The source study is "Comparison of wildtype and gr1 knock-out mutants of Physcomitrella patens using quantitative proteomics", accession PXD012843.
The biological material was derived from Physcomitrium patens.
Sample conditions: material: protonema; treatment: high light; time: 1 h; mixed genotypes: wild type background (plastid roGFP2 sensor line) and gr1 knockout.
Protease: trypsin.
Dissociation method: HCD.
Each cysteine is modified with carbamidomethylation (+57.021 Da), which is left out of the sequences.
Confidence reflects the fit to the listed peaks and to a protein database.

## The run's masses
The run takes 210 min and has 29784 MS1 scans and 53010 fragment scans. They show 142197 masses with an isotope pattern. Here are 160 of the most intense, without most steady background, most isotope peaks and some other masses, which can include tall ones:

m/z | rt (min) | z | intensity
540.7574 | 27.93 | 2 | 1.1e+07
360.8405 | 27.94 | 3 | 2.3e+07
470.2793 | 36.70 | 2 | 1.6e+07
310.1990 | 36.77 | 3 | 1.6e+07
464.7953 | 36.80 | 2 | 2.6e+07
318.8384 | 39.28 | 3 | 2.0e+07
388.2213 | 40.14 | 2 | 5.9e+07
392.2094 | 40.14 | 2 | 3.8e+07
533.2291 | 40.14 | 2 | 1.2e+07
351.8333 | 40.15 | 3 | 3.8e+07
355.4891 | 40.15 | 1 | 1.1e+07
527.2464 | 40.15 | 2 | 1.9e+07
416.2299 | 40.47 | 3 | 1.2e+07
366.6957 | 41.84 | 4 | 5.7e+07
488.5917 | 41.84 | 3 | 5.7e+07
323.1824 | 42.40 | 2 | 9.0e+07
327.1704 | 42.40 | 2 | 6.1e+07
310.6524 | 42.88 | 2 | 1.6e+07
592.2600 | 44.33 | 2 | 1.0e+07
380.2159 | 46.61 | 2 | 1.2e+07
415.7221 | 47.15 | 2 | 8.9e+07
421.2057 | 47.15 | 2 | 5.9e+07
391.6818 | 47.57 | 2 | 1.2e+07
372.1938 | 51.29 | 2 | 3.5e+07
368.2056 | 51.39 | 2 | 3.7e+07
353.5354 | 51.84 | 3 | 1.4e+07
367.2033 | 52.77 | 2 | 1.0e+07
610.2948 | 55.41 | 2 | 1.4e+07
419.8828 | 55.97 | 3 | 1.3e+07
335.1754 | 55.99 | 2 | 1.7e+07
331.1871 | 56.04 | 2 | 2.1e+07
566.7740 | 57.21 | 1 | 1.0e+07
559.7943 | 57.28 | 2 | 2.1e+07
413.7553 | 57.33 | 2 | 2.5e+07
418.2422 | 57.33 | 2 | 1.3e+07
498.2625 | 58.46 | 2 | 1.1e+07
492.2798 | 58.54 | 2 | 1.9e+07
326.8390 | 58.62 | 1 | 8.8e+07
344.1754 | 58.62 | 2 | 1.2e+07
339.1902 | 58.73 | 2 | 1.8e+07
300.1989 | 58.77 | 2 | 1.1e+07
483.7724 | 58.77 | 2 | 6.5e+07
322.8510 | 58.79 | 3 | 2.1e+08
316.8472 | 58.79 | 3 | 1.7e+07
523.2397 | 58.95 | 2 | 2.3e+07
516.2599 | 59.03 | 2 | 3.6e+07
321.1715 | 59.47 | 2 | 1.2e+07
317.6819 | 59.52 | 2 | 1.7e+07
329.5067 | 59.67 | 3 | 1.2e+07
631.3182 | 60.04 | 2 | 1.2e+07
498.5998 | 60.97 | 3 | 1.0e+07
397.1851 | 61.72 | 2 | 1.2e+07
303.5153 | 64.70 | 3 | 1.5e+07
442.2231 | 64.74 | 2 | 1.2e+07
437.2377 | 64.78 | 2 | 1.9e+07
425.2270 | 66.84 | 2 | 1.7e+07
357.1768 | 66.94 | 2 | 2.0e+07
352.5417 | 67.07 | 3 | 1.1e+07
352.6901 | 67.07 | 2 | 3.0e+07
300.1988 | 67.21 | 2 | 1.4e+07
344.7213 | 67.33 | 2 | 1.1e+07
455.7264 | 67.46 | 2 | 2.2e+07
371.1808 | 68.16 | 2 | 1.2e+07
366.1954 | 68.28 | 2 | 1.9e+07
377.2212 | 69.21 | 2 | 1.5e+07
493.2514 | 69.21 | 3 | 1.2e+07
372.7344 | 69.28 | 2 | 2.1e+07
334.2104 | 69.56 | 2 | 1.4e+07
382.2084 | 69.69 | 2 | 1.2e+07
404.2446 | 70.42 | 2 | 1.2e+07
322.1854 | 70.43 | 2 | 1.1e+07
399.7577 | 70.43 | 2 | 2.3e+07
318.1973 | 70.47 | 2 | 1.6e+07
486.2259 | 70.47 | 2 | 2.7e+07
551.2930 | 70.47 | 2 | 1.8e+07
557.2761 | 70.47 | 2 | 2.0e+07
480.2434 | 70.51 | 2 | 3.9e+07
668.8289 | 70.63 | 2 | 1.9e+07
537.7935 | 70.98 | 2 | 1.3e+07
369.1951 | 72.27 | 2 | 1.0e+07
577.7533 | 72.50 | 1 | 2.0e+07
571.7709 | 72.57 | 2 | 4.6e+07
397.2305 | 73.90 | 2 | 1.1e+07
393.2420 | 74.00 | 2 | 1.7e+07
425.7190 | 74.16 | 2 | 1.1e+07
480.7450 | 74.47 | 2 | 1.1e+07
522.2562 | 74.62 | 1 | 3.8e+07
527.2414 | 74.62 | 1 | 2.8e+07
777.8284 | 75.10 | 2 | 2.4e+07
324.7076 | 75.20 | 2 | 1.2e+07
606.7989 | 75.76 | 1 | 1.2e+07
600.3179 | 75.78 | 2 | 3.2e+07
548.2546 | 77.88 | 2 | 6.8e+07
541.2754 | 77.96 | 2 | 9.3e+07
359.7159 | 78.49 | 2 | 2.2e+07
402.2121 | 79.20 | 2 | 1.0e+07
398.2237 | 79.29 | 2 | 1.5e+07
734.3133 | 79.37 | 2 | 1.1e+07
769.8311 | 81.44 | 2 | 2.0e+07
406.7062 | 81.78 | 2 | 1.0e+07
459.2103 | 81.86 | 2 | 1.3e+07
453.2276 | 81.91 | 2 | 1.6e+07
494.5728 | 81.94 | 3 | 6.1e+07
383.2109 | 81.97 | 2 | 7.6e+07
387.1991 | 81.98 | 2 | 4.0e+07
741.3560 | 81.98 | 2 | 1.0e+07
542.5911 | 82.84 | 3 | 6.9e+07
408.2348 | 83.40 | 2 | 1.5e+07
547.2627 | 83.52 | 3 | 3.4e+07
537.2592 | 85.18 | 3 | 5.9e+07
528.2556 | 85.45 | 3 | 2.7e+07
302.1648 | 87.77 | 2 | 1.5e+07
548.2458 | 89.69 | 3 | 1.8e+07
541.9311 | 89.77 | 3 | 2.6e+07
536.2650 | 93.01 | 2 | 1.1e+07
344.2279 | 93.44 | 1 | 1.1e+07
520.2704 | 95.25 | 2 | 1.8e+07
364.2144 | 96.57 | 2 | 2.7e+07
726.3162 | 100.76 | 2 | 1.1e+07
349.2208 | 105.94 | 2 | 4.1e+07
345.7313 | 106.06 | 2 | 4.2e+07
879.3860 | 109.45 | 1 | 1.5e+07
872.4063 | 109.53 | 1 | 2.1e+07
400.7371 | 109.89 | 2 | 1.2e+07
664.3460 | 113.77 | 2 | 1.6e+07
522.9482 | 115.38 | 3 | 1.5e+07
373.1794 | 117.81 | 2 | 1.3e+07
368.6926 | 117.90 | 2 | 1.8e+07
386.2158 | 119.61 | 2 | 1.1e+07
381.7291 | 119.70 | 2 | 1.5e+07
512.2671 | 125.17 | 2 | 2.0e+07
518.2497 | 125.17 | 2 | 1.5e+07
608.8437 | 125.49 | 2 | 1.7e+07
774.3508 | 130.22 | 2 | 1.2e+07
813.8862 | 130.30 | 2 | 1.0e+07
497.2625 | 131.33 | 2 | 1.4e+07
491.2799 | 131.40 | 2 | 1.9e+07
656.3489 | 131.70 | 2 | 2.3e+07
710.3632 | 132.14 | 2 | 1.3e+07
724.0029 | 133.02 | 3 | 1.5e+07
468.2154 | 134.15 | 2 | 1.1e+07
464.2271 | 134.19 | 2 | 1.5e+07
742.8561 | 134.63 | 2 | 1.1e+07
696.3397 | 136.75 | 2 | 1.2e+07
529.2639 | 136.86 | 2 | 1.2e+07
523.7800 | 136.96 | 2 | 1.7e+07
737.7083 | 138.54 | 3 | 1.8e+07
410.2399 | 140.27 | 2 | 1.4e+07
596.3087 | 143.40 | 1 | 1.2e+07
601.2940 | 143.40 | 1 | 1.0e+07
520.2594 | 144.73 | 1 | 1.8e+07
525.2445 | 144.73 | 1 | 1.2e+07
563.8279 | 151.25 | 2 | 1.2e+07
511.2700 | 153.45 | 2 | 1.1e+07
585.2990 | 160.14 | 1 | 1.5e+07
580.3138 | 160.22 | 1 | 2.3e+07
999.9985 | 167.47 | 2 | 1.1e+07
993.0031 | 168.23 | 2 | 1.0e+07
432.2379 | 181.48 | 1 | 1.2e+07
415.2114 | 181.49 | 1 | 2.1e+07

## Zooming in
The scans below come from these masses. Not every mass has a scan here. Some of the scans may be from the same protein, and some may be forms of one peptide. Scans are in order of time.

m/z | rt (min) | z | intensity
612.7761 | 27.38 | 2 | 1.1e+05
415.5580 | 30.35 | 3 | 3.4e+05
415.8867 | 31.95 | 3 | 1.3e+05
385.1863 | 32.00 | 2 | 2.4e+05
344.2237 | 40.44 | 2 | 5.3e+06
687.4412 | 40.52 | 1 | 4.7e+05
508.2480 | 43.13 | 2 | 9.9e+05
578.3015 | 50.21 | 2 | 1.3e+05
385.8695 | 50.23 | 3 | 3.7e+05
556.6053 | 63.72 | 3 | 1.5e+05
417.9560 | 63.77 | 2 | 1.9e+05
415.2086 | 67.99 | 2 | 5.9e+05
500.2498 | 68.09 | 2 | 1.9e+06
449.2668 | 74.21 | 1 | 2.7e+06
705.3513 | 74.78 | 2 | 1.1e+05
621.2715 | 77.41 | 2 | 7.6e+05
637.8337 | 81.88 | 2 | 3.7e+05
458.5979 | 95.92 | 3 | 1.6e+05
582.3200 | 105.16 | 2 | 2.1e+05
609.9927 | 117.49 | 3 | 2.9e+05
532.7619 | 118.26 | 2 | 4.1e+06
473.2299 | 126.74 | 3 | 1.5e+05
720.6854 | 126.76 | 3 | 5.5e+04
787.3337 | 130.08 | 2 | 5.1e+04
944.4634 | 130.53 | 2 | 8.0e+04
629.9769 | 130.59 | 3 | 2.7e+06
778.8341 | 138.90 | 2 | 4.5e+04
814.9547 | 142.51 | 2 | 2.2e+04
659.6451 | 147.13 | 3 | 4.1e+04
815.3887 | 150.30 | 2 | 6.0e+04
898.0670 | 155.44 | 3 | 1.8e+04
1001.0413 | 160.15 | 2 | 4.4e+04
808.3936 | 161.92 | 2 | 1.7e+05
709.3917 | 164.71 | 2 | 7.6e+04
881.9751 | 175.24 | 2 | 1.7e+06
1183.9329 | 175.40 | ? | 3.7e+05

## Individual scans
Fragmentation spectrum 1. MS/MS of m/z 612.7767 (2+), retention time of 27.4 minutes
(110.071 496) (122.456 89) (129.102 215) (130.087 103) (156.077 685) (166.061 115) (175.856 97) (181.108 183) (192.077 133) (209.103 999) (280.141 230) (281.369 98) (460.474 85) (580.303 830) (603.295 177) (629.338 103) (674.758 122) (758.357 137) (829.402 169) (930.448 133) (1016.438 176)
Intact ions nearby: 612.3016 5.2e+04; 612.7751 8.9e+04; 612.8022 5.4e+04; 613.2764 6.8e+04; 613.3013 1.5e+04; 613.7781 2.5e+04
Peptide call: AHATNNEMTVH (75%)
From: Lipoxygenase (LOC112292633, A9U1H4), if the peptide is right
Ions assigned: immonium H (110.071), y1 (156.077), a2 (181.108), b2 (209.103), b3 (280.141), y9 (1016.438)

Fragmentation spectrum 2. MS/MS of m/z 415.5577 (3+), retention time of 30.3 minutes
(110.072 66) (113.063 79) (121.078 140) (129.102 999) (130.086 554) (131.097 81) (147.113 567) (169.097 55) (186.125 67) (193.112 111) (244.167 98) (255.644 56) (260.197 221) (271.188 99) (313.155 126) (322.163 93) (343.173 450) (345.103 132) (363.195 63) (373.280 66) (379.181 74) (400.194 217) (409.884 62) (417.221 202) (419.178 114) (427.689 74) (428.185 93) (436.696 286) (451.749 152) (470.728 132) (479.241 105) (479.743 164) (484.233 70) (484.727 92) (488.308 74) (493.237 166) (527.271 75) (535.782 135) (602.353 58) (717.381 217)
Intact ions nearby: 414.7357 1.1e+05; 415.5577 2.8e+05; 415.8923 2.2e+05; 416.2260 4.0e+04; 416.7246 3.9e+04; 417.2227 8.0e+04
Peptide call: RADGKDNDLLK (99%)
From: Lipoxygenase (LOC112292633, A9U1H4)
Ions assigned: y1-H2O (129.102), y1-NH3 (130.086), y1 (147.113), internal-GK (186.125), b5-H2O 2+ (255.644), y2 (260.197), b6-H2O 2+ (313.155), b6 2+ (322.163), b3 (343.173), internal-DND (345.103), y3 (373.280), b7 2+ (379.181), b4 (400.194), prec-NH3 3+ (409.884), b8-H2O 2+ (427.689), b8-NH3 2+ (428.185), b8 2+ (436.696), y8 2+ (451.749), b9-H2O 2+ (484.233), b9-NH3 2+ (484.727), y4 (488.308), b9 2+ (493.237), y10-H2O 2+ (535.782), y5 (602.353), y6 (717.381)

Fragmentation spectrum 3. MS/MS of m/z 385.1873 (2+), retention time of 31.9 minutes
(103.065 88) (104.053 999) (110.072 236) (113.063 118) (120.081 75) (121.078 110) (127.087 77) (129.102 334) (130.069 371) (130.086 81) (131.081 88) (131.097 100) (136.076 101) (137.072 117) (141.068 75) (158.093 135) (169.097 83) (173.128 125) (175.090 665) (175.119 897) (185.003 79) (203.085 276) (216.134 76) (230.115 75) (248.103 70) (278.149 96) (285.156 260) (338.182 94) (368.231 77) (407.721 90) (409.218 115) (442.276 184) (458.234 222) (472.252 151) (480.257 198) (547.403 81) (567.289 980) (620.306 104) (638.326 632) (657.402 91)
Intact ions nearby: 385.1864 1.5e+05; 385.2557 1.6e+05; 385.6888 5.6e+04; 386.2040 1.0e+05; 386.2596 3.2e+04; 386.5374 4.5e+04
Peptide call: MASAAYR (99%)
From: Lipoxygenase (LOC112292633, A9U1H4)
Ions assigned: immonium M (104.053), immonium Y (136.076), y1-NH3 (158.093), a2 (175.090), y1 (175.119), b2 (203.085), internal-ASA (230.115), y2 (338.182), y3 (409.218), y4 (480.257), y5 (567.289), y6 (638.326)

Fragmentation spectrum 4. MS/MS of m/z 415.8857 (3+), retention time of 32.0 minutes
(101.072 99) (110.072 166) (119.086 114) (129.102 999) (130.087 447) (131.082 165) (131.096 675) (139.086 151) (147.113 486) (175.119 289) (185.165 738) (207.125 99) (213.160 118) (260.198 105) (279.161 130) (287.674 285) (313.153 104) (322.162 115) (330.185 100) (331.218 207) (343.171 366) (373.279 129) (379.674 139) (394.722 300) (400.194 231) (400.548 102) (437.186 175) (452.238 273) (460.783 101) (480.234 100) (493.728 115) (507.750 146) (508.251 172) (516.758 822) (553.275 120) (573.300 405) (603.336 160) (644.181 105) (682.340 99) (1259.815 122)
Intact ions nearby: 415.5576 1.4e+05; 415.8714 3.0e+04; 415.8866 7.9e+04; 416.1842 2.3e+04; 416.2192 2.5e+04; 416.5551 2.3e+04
Relative to scan 2, this peptide measures about 0.98 Da heavier. Recurring here: scan 2's b3, b4, b6 2+, y1, y2 and y3. Moved by the same mass, divided by the ion's charge: scan 2's b7 2+ to 379.674, b8 2+ to 437.186, b9 2+ to 493.728, y5 to 603.336, y8 2+ to 452.238.
Peptide call: RADGKDN(deam)DLLK (99%)
From: Lipoxygenase (LOC112292633, A9U1H4)
Ions assigned: y1-H2O (129.102), y1-NH3 (130.087), y1 (147.113), y2 (260.198), b6-H2O 2+ (313.153), b6 2+ (322.162), b3 (343.171), y3 (373.279), b7 2+ (379.674), b4 (400.194), b8 2+ (437.186), y8 2+ (452.238), b9 2+ (493.728), y5 (603.336)

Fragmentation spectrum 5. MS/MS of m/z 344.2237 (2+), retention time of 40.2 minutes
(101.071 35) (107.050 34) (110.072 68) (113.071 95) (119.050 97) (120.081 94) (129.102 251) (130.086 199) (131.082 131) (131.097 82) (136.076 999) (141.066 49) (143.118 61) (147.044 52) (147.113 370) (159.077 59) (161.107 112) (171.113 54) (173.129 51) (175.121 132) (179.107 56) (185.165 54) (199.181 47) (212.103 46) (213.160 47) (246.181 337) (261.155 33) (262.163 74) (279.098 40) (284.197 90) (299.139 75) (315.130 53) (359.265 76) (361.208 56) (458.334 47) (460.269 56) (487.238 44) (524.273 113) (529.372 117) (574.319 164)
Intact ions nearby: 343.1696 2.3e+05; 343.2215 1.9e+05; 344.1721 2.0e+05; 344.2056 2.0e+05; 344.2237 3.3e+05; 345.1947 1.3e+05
Peptide call: GTAVIVK (90%)
From: Lipoxygenase (LOC112292633, A9U1H4)
Ions assigned: y1-H2O (129.102), y1-NH3 (130.086), a2 (131.082), b2-H2O (141.066), y1 (147.113), b2 (159.077), b3-H2O (212.103), y2 (246.181), internal-AVI (284.197), y3 (359.265), y4 (458.334), y5 (529.372)

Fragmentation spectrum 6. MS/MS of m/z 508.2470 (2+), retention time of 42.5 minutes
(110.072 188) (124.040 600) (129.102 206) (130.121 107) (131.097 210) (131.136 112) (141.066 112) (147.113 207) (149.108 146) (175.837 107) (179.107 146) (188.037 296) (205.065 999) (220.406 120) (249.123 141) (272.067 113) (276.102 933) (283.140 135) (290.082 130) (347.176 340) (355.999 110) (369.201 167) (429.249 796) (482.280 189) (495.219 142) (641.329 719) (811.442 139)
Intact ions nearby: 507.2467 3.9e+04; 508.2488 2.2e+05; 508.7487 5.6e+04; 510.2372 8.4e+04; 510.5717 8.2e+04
Peptide call: GM(ox)AVPDPNAK (99%)
From: Lipoxygenase (LOC112292633, A9U1H4)
Ions assigned: y1-H2O (129.102), b2-CH4SO (141.066), y1 (147.113), b2 (205.065), b3 (276.102), internal-PNA (283.140), y4 (429.249), internal-PDPNA (495.219), y6 (641.329), y8 (811.442)

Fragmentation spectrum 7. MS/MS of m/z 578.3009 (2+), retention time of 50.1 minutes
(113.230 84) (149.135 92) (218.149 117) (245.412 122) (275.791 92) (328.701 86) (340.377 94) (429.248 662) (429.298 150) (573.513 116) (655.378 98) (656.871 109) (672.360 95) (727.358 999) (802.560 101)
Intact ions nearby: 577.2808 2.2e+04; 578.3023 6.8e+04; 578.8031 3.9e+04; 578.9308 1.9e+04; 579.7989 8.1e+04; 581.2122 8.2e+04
Peptide call: RGMAVPDPNAK (60%)
From: Lipoxygenase (LOC112292633, A9U1H4), if the peptide is right
Ions assigned: y2 (218.149), y4 (429.248), b7 (727.358)

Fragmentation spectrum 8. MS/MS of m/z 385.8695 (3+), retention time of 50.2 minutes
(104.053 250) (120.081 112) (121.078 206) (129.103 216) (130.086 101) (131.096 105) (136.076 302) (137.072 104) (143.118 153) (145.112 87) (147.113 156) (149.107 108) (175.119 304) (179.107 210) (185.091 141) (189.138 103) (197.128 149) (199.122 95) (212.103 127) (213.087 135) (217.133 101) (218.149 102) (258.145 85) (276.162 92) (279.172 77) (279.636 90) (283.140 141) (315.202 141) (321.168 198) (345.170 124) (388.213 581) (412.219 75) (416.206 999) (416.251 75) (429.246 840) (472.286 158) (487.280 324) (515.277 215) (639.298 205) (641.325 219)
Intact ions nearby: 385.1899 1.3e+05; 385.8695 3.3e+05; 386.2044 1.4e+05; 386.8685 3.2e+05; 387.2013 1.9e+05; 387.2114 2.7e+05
Against scan 6, this peptide measures about 140.11 Da heavier. Recurring here: scan 6's y1, y4 and y6. Moved by the same mass: that scan's b2 to 345.170 (b3 here), b3 to 416.206 (b4 here).
Peptide call: RGMAVPDPNAK (99%)
From: Lipoxygenase (LOC112292633, A9U1H4)
Ions assigned: immonium M (104.053), y1-H2O (129.103), y1-NH3 (130.086), y1 (147.113), internal-PD-CO (185.091), internal-VP (197.128), internal-PN (212.103), internal-PD (213.087), y2 (218.149), b5 2+ (258.145), internal-PNA (283.140), y6 2+ (321.168), b3 (345.170), a4 (388.213), y4-NH3 (412.219), b4 (416.206), y4 (429.246), a5 (487.280), b5 (515.277), y6 (641.325)

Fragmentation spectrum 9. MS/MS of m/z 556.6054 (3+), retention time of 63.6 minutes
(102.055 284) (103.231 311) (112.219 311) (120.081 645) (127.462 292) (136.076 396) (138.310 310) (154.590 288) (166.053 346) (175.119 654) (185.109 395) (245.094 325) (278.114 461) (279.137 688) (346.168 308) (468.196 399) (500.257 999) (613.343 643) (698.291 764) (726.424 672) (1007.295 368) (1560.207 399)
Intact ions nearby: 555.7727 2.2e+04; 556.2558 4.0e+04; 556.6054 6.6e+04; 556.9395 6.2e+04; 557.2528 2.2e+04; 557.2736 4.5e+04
Peptide call: CHAVTEPM(ox)IISTHR (90%)
From: Lipoxygenase (LOC112292633, A9U1H4)
Ions assigned: immonium E (102.055), y1 (175.119), internal-PM(ox) (245.094), y4 (500.257), y5 (613.343), b6 (698.291), y6 (726.424)

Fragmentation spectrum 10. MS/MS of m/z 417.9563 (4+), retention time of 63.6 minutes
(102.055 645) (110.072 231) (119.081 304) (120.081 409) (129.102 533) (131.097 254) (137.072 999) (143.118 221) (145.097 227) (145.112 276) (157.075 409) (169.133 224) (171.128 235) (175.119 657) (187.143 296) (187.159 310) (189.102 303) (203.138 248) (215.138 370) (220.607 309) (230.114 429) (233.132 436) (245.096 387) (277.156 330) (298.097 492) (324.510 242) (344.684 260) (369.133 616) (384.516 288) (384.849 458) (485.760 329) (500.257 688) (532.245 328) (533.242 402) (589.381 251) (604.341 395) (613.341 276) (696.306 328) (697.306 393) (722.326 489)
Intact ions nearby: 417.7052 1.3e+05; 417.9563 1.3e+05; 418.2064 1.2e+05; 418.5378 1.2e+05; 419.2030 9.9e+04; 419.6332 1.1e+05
Peptide call: CHAVTEPM(ox)IISTHR isolated at M+1 (90%)
From: Lipoxygenase (LOC112292633, A9U1H4)
Ions assigned: immonium E (102.055), immonium H (110.072), y1 (175.119), b2 (298.097), b3 (369.133), y8 2+ (485.760), y4 (500.257), y5 (613.341)

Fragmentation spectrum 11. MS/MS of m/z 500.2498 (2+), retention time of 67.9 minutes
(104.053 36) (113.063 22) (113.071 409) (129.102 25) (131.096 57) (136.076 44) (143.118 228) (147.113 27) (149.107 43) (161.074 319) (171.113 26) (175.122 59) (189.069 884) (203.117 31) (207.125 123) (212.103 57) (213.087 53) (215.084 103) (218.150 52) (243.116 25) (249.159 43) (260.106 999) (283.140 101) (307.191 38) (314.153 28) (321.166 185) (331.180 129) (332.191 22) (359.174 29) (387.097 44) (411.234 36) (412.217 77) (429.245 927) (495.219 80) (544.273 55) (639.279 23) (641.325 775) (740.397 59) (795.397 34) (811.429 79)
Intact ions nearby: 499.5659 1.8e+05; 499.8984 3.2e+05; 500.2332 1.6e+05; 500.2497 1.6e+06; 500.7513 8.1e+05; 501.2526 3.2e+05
Relative to scan 6, this peptide measures about 15.99 Da lighter. Recurring here: that scan's y1, y4, y6 and y8. Shifted by that mass: that scan's b2 to 189.069, b3 to 260.106.
Peptide call: GMAVPDPNAK (99%)
From: Lipoxygenase (LOC112292633, A9U1H4)
Ions assigned: immonium M (104.053), y1-H2O (129.102), internal-AV-CO (143.118), y1 (147.113), a2 (161.074), internal-AV (171.113), b2 (189.069), internal-PN (212.103), internal-PD (213.087), y2 (218.150), b3 (260.106), internal-PNA (283.140), y6 2+ (321.166), a4 (331.180), y3 (332.191), b4 (359.174), y4-H2O (411.234), y4-NH3 (412.217), y4 (429.245), internal-PDPNA (495.219), y5 (544.273), y6 (641.325), y7 (740.397), y8 (811.429)

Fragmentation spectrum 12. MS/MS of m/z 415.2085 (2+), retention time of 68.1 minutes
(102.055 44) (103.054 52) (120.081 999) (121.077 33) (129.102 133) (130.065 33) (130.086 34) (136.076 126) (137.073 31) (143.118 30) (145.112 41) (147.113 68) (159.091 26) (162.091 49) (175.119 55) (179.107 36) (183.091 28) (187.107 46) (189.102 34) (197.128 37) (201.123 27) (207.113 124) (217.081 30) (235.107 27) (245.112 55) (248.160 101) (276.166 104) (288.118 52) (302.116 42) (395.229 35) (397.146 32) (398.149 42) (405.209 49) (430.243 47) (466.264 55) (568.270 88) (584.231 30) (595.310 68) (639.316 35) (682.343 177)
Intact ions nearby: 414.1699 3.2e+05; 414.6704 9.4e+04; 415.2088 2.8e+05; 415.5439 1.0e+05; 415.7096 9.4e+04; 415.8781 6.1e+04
Peptide call: FSEAFTK (99%)
From: Succinate-semialdehyde dehydrogenase (LOC112283934, A9TPC4)
Ions assigned: immonium E (102.055), immonium F (120.081), y1-H2O (129.102), y1-NH3 (130.086), y1 (147.113), a2 (207.113), internal-SE (217.081), b2 (235.107), y2 (248.160), internal-SEA (288.118), y3 (395.229), y4 (466.264), y5 (595.310), y6 (682.343)

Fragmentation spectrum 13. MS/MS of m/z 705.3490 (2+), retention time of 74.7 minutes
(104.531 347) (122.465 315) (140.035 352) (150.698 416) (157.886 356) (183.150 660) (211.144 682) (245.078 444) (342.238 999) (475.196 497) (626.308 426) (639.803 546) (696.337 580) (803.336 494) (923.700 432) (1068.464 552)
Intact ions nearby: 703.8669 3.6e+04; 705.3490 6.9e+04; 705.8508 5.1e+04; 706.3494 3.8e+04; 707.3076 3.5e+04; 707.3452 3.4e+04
Peptide call: EDVSEKDQHPLL (60%)
From: Lipoxygenase (LOC112292633, A9U1H4), if the peptide is right
Ions assigned: internal-PL-CO (183.150), internal-PL (211.144), b2 (245.078), y3 (342.238), b11 2+ (639.803), prec-H2O 2+ (696.337), b7 (803.336), b9 (1068.464)

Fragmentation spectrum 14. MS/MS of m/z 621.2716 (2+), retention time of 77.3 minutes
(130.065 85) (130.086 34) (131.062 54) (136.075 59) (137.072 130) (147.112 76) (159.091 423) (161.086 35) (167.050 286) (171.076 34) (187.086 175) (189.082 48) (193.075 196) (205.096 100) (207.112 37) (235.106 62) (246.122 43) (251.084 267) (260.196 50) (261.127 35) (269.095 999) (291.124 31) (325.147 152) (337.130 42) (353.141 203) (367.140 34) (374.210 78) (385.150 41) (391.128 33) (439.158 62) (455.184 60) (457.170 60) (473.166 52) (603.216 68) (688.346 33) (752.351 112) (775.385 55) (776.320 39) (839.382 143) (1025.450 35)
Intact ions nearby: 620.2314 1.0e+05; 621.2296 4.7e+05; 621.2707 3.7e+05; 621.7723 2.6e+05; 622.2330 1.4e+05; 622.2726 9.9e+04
Peptide call: ESWSSM(ox)EEIK (99%)
From: Lipoxygenase (LOC112292633, A9U1H4)
Ions assigned: y1-NH3 (130.086), y1 (147.112), immonium W (159.091), y2 (260.196), b3-H2O (385.150), y6-CH4SO (688.346), y6 (752.351), y7-CH4SO (775.385), y7 (839.382), y8 (1025.450)

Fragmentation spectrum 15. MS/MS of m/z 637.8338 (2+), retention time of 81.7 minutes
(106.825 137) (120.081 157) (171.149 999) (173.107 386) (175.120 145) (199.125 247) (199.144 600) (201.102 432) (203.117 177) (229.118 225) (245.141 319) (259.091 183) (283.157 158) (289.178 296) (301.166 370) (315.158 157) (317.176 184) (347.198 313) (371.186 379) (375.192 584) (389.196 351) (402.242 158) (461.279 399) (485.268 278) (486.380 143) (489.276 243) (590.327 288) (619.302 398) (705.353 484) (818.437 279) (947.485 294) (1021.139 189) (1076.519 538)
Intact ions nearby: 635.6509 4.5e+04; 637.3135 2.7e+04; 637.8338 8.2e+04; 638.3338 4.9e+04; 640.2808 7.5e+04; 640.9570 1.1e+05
Peptide call: VVEEIDTSVQR (99%)
From: P-type Cu(+) transporter (LOC112288304, A0A2K1L6M2)
Ions assigned: a2 (171.149), y1 (175.120), b2 (199.144), y3 (402.242), y4 (489.276), y5 (590.327), y6 (705.353), y7 (818.437), y8 (947.485), y9 (1076.519)

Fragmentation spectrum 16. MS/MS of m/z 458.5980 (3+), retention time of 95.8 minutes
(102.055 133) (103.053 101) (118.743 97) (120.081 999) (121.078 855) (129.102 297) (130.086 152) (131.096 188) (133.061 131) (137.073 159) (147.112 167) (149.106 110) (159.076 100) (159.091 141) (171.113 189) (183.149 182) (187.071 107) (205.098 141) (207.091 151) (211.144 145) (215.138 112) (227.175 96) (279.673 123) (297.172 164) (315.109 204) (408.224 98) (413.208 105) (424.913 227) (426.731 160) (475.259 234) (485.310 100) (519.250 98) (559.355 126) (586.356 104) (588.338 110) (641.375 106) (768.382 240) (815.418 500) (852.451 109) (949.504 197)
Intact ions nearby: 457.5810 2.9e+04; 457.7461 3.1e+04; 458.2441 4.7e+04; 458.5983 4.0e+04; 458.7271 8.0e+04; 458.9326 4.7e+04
Peptide call: TPLLPHETPAGLK (99%)
From: Lipoxygenase (LOC112292633, A9U1H4)
Ions assigned: immonium E (102.055), y1-H2O (129.102), y1-NH3 (130.086), y1 (147.112), a2 (171.113), y12 3+ (424.913), y8 2+ (426.731), y9 2+ (475.259), y5 (485.310), y6 (586.356), y11 2+ (588.338), b6-H2O (641.375), y8 (852.451), y9 (949.504)

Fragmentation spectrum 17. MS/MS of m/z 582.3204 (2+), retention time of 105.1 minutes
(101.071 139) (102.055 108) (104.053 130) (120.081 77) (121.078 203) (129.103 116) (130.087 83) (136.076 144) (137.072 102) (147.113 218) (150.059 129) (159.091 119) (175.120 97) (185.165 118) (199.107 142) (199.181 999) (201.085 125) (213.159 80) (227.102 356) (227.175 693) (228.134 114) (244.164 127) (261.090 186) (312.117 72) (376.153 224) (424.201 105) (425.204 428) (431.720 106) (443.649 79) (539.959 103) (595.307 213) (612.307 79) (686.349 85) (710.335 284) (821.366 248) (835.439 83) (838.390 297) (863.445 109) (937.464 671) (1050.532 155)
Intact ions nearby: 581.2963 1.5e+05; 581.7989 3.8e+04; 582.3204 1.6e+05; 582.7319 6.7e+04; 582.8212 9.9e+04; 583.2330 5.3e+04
Peptide call: ILVQDGIYDK (99%)
From: Succinate-semialdehyde dehydrogenase (LOC112283934, A9TPC4)
Ions assigned: immonium Q (101.071), y1-H2O (129.103), y1-NH3 (130.087), immonium Y (136.076), y1 (147.113), internal-LV-CO (185.165), a2 (199.181), internal-LV (213.159), b2 (227.175), internal-VQ (228.134), y3 (425.204), y5 (595.307), y6 (710.335), y7-NH3 (821.366), y7 (838.390), y8 (937.464)

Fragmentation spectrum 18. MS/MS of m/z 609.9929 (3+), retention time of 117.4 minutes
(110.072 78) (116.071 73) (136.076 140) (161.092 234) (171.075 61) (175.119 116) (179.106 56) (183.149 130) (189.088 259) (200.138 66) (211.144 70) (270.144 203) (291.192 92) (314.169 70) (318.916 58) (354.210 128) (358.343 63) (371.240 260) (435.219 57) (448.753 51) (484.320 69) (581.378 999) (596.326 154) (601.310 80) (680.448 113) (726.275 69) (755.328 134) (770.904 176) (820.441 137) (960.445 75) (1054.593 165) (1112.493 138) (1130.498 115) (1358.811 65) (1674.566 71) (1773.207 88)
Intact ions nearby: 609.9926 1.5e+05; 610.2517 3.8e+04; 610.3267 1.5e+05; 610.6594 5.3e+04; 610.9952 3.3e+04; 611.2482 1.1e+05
Peptide call: TSVVSYHGESTVPLPVR (99%)
From: FAD-binding FR-type domain-containing protein (LOC112278480, A0A2K1IAC8)
Ions assigned: immonium H (110.072), immonium Y (136.076), a2 (161.092), b2-H2O (171.075), y1 (175.119), internal-PL-CO (183.149), b2 (189.088), internal-PL (211.144), b3-H2O (270.144), y5 2+ (291.192), y3-NH3 (354.210), y3 (371.240), y4 (484.320), y5 (581.378), y11 2+ (596.326), y6 (680.448), y14 2+ (770.904), y15 2+ (820.441), b9 (960.445), y10 (1054.593), b11-H2O (1130.498)

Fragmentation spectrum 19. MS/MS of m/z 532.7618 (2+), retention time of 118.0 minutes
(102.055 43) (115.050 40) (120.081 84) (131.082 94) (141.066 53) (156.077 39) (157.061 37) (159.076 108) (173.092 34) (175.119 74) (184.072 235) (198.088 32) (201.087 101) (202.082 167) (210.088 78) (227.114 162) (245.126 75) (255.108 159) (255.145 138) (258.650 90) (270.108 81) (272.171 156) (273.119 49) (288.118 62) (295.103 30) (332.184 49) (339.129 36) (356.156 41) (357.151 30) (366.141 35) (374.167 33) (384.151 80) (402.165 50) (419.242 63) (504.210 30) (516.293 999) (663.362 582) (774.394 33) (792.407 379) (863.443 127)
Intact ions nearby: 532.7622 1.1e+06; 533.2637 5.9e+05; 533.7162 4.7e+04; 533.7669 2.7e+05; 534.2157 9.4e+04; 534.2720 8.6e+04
Peptide call: GGSAEFPFPR (99%)
From: Lipoxygenase (LOC112292633, A9U1H4)
Ions assigned: immonium E (102.055), b2 (115.050), immonium F (120.081), internal-SA-CO (131.082), internal-SA-H2O (141.066), internal-SA (159.076), internal-AE-CO (173.092), y1 (175.119), b3-H2O (184.072), internal-AE (201.087), b3 (202.082), a4 (245.126), b4-H2O (255.108), y2-NH3 (255.145), internal-SAE-H2O (270.108), y2 (272.171), b4 (273.119), internal-SAE (288.118), y5 2+ (332.184), a5 (374.167), b5-H2O (384.151), b5 (402.165), y3 (419.242), y4 (516.293), y5 (663.362), y6-H2O (774.394), y6 (792.407), y7 (863.443)

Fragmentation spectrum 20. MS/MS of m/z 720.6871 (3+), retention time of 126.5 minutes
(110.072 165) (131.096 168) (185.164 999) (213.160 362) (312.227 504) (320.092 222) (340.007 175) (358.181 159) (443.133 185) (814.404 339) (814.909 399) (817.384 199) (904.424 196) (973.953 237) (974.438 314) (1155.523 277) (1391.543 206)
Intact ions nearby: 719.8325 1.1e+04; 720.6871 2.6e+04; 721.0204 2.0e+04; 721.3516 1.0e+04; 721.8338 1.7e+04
Peptide call: IVGDM(ox)PIYVGGHSGDVWANR isolated at M+1 (90%)
From: 4-alpha-glucanotransferase (LOC112273235, A0A2K1IVN2)
Ions assigned: immonium H (110.072), a2 (185.164), b2 (213.160), internal-GDM(ox) (320.092), internal-M(ox)PI (358.181), y15 2+ (814.404), y15 2+ M+1 (814.909), y7 (817.384), y8 (904.424), y18 2+ (973.953), y11 (1155.523)

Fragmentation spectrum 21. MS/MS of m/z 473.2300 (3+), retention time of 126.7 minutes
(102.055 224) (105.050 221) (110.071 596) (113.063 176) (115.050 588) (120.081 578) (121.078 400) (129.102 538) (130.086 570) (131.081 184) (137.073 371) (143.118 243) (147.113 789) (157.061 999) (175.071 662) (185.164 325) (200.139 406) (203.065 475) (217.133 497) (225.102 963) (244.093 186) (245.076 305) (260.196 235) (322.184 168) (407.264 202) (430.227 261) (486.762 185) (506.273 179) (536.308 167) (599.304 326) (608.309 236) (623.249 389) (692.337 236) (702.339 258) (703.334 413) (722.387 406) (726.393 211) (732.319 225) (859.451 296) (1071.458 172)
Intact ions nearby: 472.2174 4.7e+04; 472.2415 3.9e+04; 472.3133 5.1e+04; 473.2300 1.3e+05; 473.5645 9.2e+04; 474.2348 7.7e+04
Peptide call: SDENIHWEFIK (99%)
From: 4-alpha-glucanotransferase (LOC112273235, A0A2K1IVN2)
Ions assigned: immonium E (102.055), immonium H (110.071), immonium F (120.081), y1-H2O (129.102), y1-NH3 (130.086), y1 (147.113), a2 (175.071), b2 (203.065), internal-EN (244.093), internal-DE (245.076), y2 (260.196), y3 (407.264), y6 2+ (430.227), y4 (536.308), y9-H2O 2+ (599.304), y9 2+ (608.309), y5 (722.387), y6 (859.451)

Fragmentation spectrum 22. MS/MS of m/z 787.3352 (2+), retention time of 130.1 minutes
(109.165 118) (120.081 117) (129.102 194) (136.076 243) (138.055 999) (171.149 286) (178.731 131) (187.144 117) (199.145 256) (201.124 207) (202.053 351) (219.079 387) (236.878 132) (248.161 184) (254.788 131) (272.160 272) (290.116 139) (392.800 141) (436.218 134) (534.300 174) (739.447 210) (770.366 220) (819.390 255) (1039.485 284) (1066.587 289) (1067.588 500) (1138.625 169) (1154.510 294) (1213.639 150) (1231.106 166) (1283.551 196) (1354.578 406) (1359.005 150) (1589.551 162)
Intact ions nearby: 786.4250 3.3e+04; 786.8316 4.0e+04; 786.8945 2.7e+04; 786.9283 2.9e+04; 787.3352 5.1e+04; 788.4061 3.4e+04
Peptide call: AM(ox)AEDGYSWWANR isolated at M+1 (90%)
From: 4-alpha-glucanotransferase (LOC112273235, A0A2K1IVN2)
Ions assigned: immonium Y (136.076), b2 (219.079), b3 (290.116), y6 (819.390), y8 (1039.485), y9 (1154.510), y10 (1283.551), y11 (1354.578)

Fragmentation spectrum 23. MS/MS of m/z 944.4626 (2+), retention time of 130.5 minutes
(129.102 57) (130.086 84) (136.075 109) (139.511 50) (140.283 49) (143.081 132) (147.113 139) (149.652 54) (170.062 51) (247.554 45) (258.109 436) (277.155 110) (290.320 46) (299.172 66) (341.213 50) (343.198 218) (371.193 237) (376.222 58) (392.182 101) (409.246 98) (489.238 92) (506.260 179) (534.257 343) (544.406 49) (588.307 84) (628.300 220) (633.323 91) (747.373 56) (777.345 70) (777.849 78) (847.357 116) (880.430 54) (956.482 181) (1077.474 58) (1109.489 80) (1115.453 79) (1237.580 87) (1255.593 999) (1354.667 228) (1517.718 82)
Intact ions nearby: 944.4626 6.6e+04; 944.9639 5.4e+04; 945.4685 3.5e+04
Peptide call: AADLYVPSDERFDYVK (99%)
From: Lipoxygenase (LOC112292633, A9U1H4)
Ions assigned: y1-H2O (129.102), y1-NH3 (130.086), immonium Y (136.075), b2 (143.081), y1 (147.113), b3 (258.109), internal-LY (277.155), a4 (343.198), b4 (371.193), internal-LYV (376.222), internal-DLY (392.182), y3 (409.246), y4-H2O (506.260), b5 (534.257), y10 2+ (628.300), b6 (633.323), y7 (956.482), y10-H2O (1237.580), y10 (1255.593), y11 (1354.667), y12 (1517.718)

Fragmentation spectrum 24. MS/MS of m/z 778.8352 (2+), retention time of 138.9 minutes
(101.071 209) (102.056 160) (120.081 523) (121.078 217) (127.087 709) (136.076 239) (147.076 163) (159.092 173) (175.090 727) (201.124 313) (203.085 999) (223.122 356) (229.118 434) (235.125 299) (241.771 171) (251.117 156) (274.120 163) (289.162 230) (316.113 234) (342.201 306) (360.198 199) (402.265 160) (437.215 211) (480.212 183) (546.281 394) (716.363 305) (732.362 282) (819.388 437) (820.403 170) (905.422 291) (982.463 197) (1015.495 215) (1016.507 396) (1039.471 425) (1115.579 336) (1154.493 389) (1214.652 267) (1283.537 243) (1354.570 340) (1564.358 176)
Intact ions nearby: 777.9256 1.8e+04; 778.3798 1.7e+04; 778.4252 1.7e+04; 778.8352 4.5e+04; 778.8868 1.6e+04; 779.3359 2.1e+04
Peptide call: AMAEDGYSWWANR (99%)
From: 4-alpha-glucanotransferase (LOC112273235, A0A2K1IVN2)
Ions assigned: immonium E (102.056), immonium Y (136.076), immonium W (159.092), a2 (175.090), b2 (203.085), b3 (274.120), y2 (289.162), internal-AED (316.113), y3 (360.198), y4 (546.281), y5 (732.362), y6 (819.388), y7 (982.463), y8 (1039.471), y9 (1154.493), y10 (1283.537), y11 (1354.570)

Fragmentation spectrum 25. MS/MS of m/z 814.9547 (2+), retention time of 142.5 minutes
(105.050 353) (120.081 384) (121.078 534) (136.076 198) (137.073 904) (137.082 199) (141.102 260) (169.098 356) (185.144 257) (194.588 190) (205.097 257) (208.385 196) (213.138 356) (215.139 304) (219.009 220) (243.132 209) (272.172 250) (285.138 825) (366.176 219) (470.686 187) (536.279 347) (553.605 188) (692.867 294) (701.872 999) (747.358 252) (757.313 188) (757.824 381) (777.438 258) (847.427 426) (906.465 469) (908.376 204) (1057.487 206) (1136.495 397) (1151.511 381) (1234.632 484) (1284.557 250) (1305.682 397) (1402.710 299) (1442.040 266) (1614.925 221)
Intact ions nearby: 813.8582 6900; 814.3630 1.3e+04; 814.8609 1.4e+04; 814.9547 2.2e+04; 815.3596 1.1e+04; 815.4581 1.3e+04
Peptide call: LLPAGGTIEQIYTPR (99%)
From: Lipoxygenase (LOC112292633, A9U1H4)
Ions assigned: immonium Y (136.076), y2 (272.172), y4 (536.279), y13-H2O 2+ (692.867), y13 2+ (701.872), y6 (777.438), y7 (906.465), y11 (1234.632), y12 (1305.682), y13 (1402.710)

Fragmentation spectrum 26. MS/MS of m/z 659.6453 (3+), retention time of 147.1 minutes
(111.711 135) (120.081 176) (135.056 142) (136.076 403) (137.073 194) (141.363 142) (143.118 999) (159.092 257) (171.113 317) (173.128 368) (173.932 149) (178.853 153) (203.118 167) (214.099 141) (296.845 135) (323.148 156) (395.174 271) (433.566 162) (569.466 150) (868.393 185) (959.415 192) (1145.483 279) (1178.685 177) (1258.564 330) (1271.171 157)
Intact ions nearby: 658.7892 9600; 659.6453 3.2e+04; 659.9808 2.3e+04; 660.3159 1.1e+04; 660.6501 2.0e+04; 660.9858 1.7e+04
Peptide call: GLAGYWAIDAAEDTAMHGK (90%)
From: 4-alpha-glucanotransferase (LOC112273235, A0A2K1IVN2)
Ions assigned: immonium Y (136.076), a2 (143.118), immonium W (159.092), b2 (171.113), y16 2+ (868.393), y9 (959.415), y11 (1145.483), y12 (1258.564)

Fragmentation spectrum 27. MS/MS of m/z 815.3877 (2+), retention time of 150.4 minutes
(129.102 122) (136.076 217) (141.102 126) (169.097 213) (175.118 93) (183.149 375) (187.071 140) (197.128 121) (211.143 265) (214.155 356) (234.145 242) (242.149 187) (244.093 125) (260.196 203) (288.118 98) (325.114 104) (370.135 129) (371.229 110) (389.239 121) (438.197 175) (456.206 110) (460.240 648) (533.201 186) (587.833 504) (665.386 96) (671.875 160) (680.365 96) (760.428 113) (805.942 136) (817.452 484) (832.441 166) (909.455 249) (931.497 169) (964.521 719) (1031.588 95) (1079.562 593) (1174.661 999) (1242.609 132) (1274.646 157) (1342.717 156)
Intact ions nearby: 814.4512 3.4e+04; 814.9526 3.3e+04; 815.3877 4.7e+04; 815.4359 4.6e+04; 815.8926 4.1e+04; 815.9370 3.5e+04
Peptide call: EGSNYGIDEYLELK (99%)
From: Succinate-semialdehyde dehydrogenase (LOC112283934, A9TPC4)
Ions assigned: y1-H2O (129.102), immonium Y (136.076), b2 (187.071), y2 (260.196), b4-H2O (370.135), y3-H2O (371.229), y3 (389.239), b5-H2O (533.201), y5 (665.386), y7 (909.455), y9 (1079.562)

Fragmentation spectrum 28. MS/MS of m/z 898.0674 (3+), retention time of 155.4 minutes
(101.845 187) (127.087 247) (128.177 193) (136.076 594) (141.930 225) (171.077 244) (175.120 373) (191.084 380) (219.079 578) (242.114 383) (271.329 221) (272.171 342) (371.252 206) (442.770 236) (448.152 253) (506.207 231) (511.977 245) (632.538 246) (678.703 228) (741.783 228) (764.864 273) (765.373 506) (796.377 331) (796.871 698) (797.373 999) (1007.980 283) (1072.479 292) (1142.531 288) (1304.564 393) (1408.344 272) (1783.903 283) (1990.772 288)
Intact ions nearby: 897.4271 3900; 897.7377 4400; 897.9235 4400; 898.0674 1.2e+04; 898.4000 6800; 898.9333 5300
Peptide call: M(ox)ANDTEYGLAAYAYTEN(deam)IEHGWR (60%)
From: Succinate-semialdehyde dehydrogenase (LOC112283934, A9TPC4), if the peptide is right
Ions assigned: immonium Y (136.076), y1 (175.120), a2 (191.084), b2 (219.079), b4 (448.152), y13-H2O 2+ (796.871), y13-H2O 2+ M+1 (797.373), y17 2+ (1007.980), y18 2+ (1072.479), y9 (1142.531)

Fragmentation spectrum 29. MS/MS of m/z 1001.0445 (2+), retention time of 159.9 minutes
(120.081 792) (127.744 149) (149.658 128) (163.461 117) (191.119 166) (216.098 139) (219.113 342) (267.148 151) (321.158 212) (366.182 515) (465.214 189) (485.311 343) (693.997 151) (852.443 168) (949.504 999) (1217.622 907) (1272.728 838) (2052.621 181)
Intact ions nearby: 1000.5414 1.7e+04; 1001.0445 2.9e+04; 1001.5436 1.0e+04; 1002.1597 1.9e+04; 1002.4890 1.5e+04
Peptide call: AFFFNTPLLPHETPAGLK isolated at M+1 (90%)
From: Lipoxygenase (LOC112292633, A9U1H4)
Ions assigned: immonium F (120.081), a2 (191.119), internal-NT (216.098), b2 (219.113), b3 (366.182), y5 (485.311), y8 (852.443), y9 (949.504), y12 (1272.728)

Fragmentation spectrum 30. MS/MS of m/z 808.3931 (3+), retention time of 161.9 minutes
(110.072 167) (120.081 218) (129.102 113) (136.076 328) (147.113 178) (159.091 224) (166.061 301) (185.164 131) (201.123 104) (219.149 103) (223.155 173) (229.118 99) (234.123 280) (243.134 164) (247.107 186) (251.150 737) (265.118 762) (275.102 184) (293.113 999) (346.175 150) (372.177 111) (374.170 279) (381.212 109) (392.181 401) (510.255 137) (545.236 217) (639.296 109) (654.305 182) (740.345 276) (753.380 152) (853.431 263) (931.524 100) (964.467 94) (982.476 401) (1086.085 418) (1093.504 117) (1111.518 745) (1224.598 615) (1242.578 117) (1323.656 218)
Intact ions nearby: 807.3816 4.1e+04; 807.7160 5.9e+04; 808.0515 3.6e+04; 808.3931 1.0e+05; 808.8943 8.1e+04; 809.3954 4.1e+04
Peptide call: LDLSGGSSADYITNSWVYNTEK isolated at M+3 (50%); LDLSGGSSADYITN(deam)SWVYNTEK isolated at M+2 (10%)
From: Lipoxygenase (LOC112292633, A9U1H4), if the peptide is right
Ions assigned under the best match: y1-H2O (129.102), immonium Y (136.076), y1 (147.113), immonium W (159.091), a2 (201.123), b2 (229.118), y5 (654.305), y6 (753.380)

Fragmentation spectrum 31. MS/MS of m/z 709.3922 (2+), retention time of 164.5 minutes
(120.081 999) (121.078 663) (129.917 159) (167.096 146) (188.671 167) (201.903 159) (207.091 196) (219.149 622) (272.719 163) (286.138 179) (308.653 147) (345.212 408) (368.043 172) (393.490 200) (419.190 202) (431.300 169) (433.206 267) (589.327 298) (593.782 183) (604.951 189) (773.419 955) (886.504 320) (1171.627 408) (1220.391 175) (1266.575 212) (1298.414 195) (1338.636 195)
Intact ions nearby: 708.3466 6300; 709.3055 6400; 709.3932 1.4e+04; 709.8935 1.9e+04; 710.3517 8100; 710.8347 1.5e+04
Peptide call: VFGDIIPSPFPTK (99%)
From: Succinate-semialdehyde dehydrogenase (LOC112283934, A9TPC4)
Ions assigned: immonium F (120.081), a2 (219.149), internal-GDI (286.138), y3 (345.212), b4 (419.190), internal-FGDI (433.206), y5 (589.327), y7 (773.419), y8 (886.504), y11 (1171.627)

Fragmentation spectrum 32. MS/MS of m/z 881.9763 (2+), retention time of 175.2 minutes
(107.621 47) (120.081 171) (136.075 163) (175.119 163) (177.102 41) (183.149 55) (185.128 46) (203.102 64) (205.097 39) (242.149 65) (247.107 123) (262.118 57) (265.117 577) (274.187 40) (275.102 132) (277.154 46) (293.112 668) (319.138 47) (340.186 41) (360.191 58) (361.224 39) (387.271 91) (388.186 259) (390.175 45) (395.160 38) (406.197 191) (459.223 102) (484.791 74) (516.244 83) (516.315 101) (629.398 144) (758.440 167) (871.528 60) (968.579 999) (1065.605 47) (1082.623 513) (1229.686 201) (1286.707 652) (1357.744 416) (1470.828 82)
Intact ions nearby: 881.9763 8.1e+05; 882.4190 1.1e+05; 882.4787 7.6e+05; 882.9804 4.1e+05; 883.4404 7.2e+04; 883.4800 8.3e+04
Peptide call: EYLAGFNPIEIELVR (99%)
From: Lipoxygenase (LOC112292633, A9U1H4)
Ions assigned: immonium F (120.081), immonium Y (136.075), y1 (175.119), internal-GF-CO (177.102), internal-LA (185.128), internal-GF (205.097), internal-LAG (242.149), internal-FN (262.118), a2 (265.117), y2 (274.187), b2-H2O (275.102), internal-YL (277.154), b2 (293.112), internal-GFN (319.138), internal-PIE (340.186), y3 (387.271), b3-H2O (388.186), internal-AGFN (390.175), b3 (406.197), b4-H2O (459.223), y8 2+ (484.791), b5-H2O (516.244), y4 (516.315), y5 (629.398), y6 (758.440), y7 (871.528), y8 (968.579), y9 (1082.623), y10 (1229.686), y11 (1286.707), y12 (1357.744), y13 (1470.828)

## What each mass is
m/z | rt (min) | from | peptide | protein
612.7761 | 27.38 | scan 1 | AHATNNEMTVH (uncertain) | Lipoxygenase (A9U1H4), if the peptide is right
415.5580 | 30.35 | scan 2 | RADGKDNDLLK | Lipoxygenase (A9U1H4)
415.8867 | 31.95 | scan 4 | RADGKDN(deam)DLLK | Lipoxygenase (A9U1H4)
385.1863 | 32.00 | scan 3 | MASAAYR | Lipoxygenase (A9U1H4)
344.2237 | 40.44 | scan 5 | GTAVIVK | Lipoxygenase (A9U1H4)
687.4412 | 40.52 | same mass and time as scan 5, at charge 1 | GTAVIVK | Lipoxygenase (A9U1H4)
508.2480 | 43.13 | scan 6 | GM(ox)AVPDPNAK | Lipoxygenase (A9U1H4)
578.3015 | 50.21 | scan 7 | RGMAVPDPNAK (uncertain) | Lipoxygenase (A9U1H4), if the peptide is right
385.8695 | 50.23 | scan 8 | RGMAVPDPNAK | Lipoxygenase (A9U1H4)
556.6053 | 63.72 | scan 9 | CHAVTEPM(ox)IISTHR | Lipoxygenase (A9U1H4)
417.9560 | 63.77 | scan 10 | CHAVTEPM(ox)IISTHR isolated at M+1 | Lipoxygenase (A9U1H4)
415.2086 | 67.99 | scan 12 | FSEAFTK | Succinate-semialdehyde dehydrogenase (A9TPC4)
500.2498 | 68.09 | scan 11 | GMAVPDPNAK | Lipoxygenase (A9U1H4)
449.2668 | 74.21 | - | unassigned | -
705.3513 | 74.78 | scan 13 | EDVSEKDQHPLL (uncertain) | Lipoxygenase (A9U1H4), if the peptide is right
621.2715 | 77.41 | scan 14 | ESWSSM(ox)EEIK | Lipoxygenase (A9U1H4)
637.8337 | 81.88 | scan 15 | VVEEIDTSVQR | P-type Cu(+) transporter (A0A2K1L6M2)
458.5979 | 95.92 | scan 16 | TPLLPHETPAGLK | Lipoxygenase (A9U1H4)
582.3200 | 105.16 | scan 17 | ILVQDGIYDK | Succinate-semialdehyde dehydrogenase (A9TPC4)
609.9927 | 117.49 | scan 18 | TSVVSYHGESTVPLPVR | FAD-binding FR-type domain-containing protein (A0A2K1IAC8)
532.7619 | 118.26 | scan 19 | GGSAEFPFPR | Lipoxygenase (A9U1H4)
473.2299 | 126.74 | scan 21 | SDENIHWEFIK | 4-alpha-glucanotransferase (A0A2K1IVN2)
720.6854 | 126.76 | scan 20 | IVGDM(ox)PIYVGGHSGDVWANR isolated at M+1 | 4-alpha-glucanotransferase (A0A2K1IVN2)
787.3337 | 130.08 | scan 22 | AM(ox)AEDGYSWWANR isolated at M+1 | 4-alpha-glucanotransferase (A0A2K1IVN2)
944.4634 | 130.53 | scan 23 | AADLYVPSDERFDYVK | Lipoxygenase (A9U1H4)
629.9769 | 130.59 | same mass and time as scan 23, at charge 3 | AADLYVPSDERFDYVK | Lipoxygenase (A9U1H4)
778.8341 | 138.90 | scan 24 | AMAEDGYSWWANR | 4-alpha-glucanotransferase (A0A2K1IVN2)
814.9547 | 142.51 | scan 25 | LLPAGGTIEQIYTPR | Lipoxygenase (A9U1H4)
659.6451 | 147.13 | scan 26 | GLAGYWAIDAAEDTAMHGK | 4-alpha-glucanotransferase (A0A2K1IVN2)
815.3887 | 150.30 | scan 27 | EGSNYGIDEYLELK | Succinate-semialdehyde dehydrogenase (A9TPC4)
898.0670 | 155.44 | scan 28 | M(ox)ANDTEYGLAAYAYTEN(deam)IEHGWR (uncertain) | Succinate-semialdehyde dehydrogenase (A9TPC4), if the peptide is right
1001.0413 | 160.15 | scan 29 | AFFFNTPLLPHETPAGLK isolated at M+1 | Lipoxygenase (A9U1H4)
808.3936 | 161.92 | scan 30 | LDLSGGSSADYITNSWVYNTEK isolated at M+3 (only a guess) | Lipoxygenase (A9U1H4), if the peptide is right
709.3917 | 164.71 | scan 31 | VFGDIIPSPFPTK | Succinate-semialdehyde dehydrogenase (A9TPC4)
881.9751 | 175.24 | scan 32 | EYLAGFNPIEIELVR | Lipoxygenase (A9U1H4)
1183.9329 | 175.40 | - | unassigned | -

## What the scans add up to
- Scans 2, 3, 4, 5, 6, 8, 9, 10, 11, 14, 16, 19, 23, 25, 29 and 32: 13 peptides of Lipoxygenase (LOC112292633, A9U1H4). These scans cover residues 80-86, 212-229, 277-286, 305-320, 348-357, 398-408, 431-445, 587-600, 630-644, 650-656 and 673-683 of its 922 residues. Scans 1, 7, 13 and 30 may belong here too.
- Scans 12, 17, 27 and 31: 4 peptides of Succinate-semialdehyde dehydrogenase (LOC112283934, A9TPC4). These scans cover residues 135-147, 304-320 and 472-485 of its 498 residues. Scan 28 may belong here too.
- Scans 20, 21, 22, 24 and 26: 4 peptides of 4-alpha-glucanotransferase (LOC112273235, A0A2K1IVN2). These scans cover residues 325-344, 383-395, 413-431 and 536-546 of its 666 residues.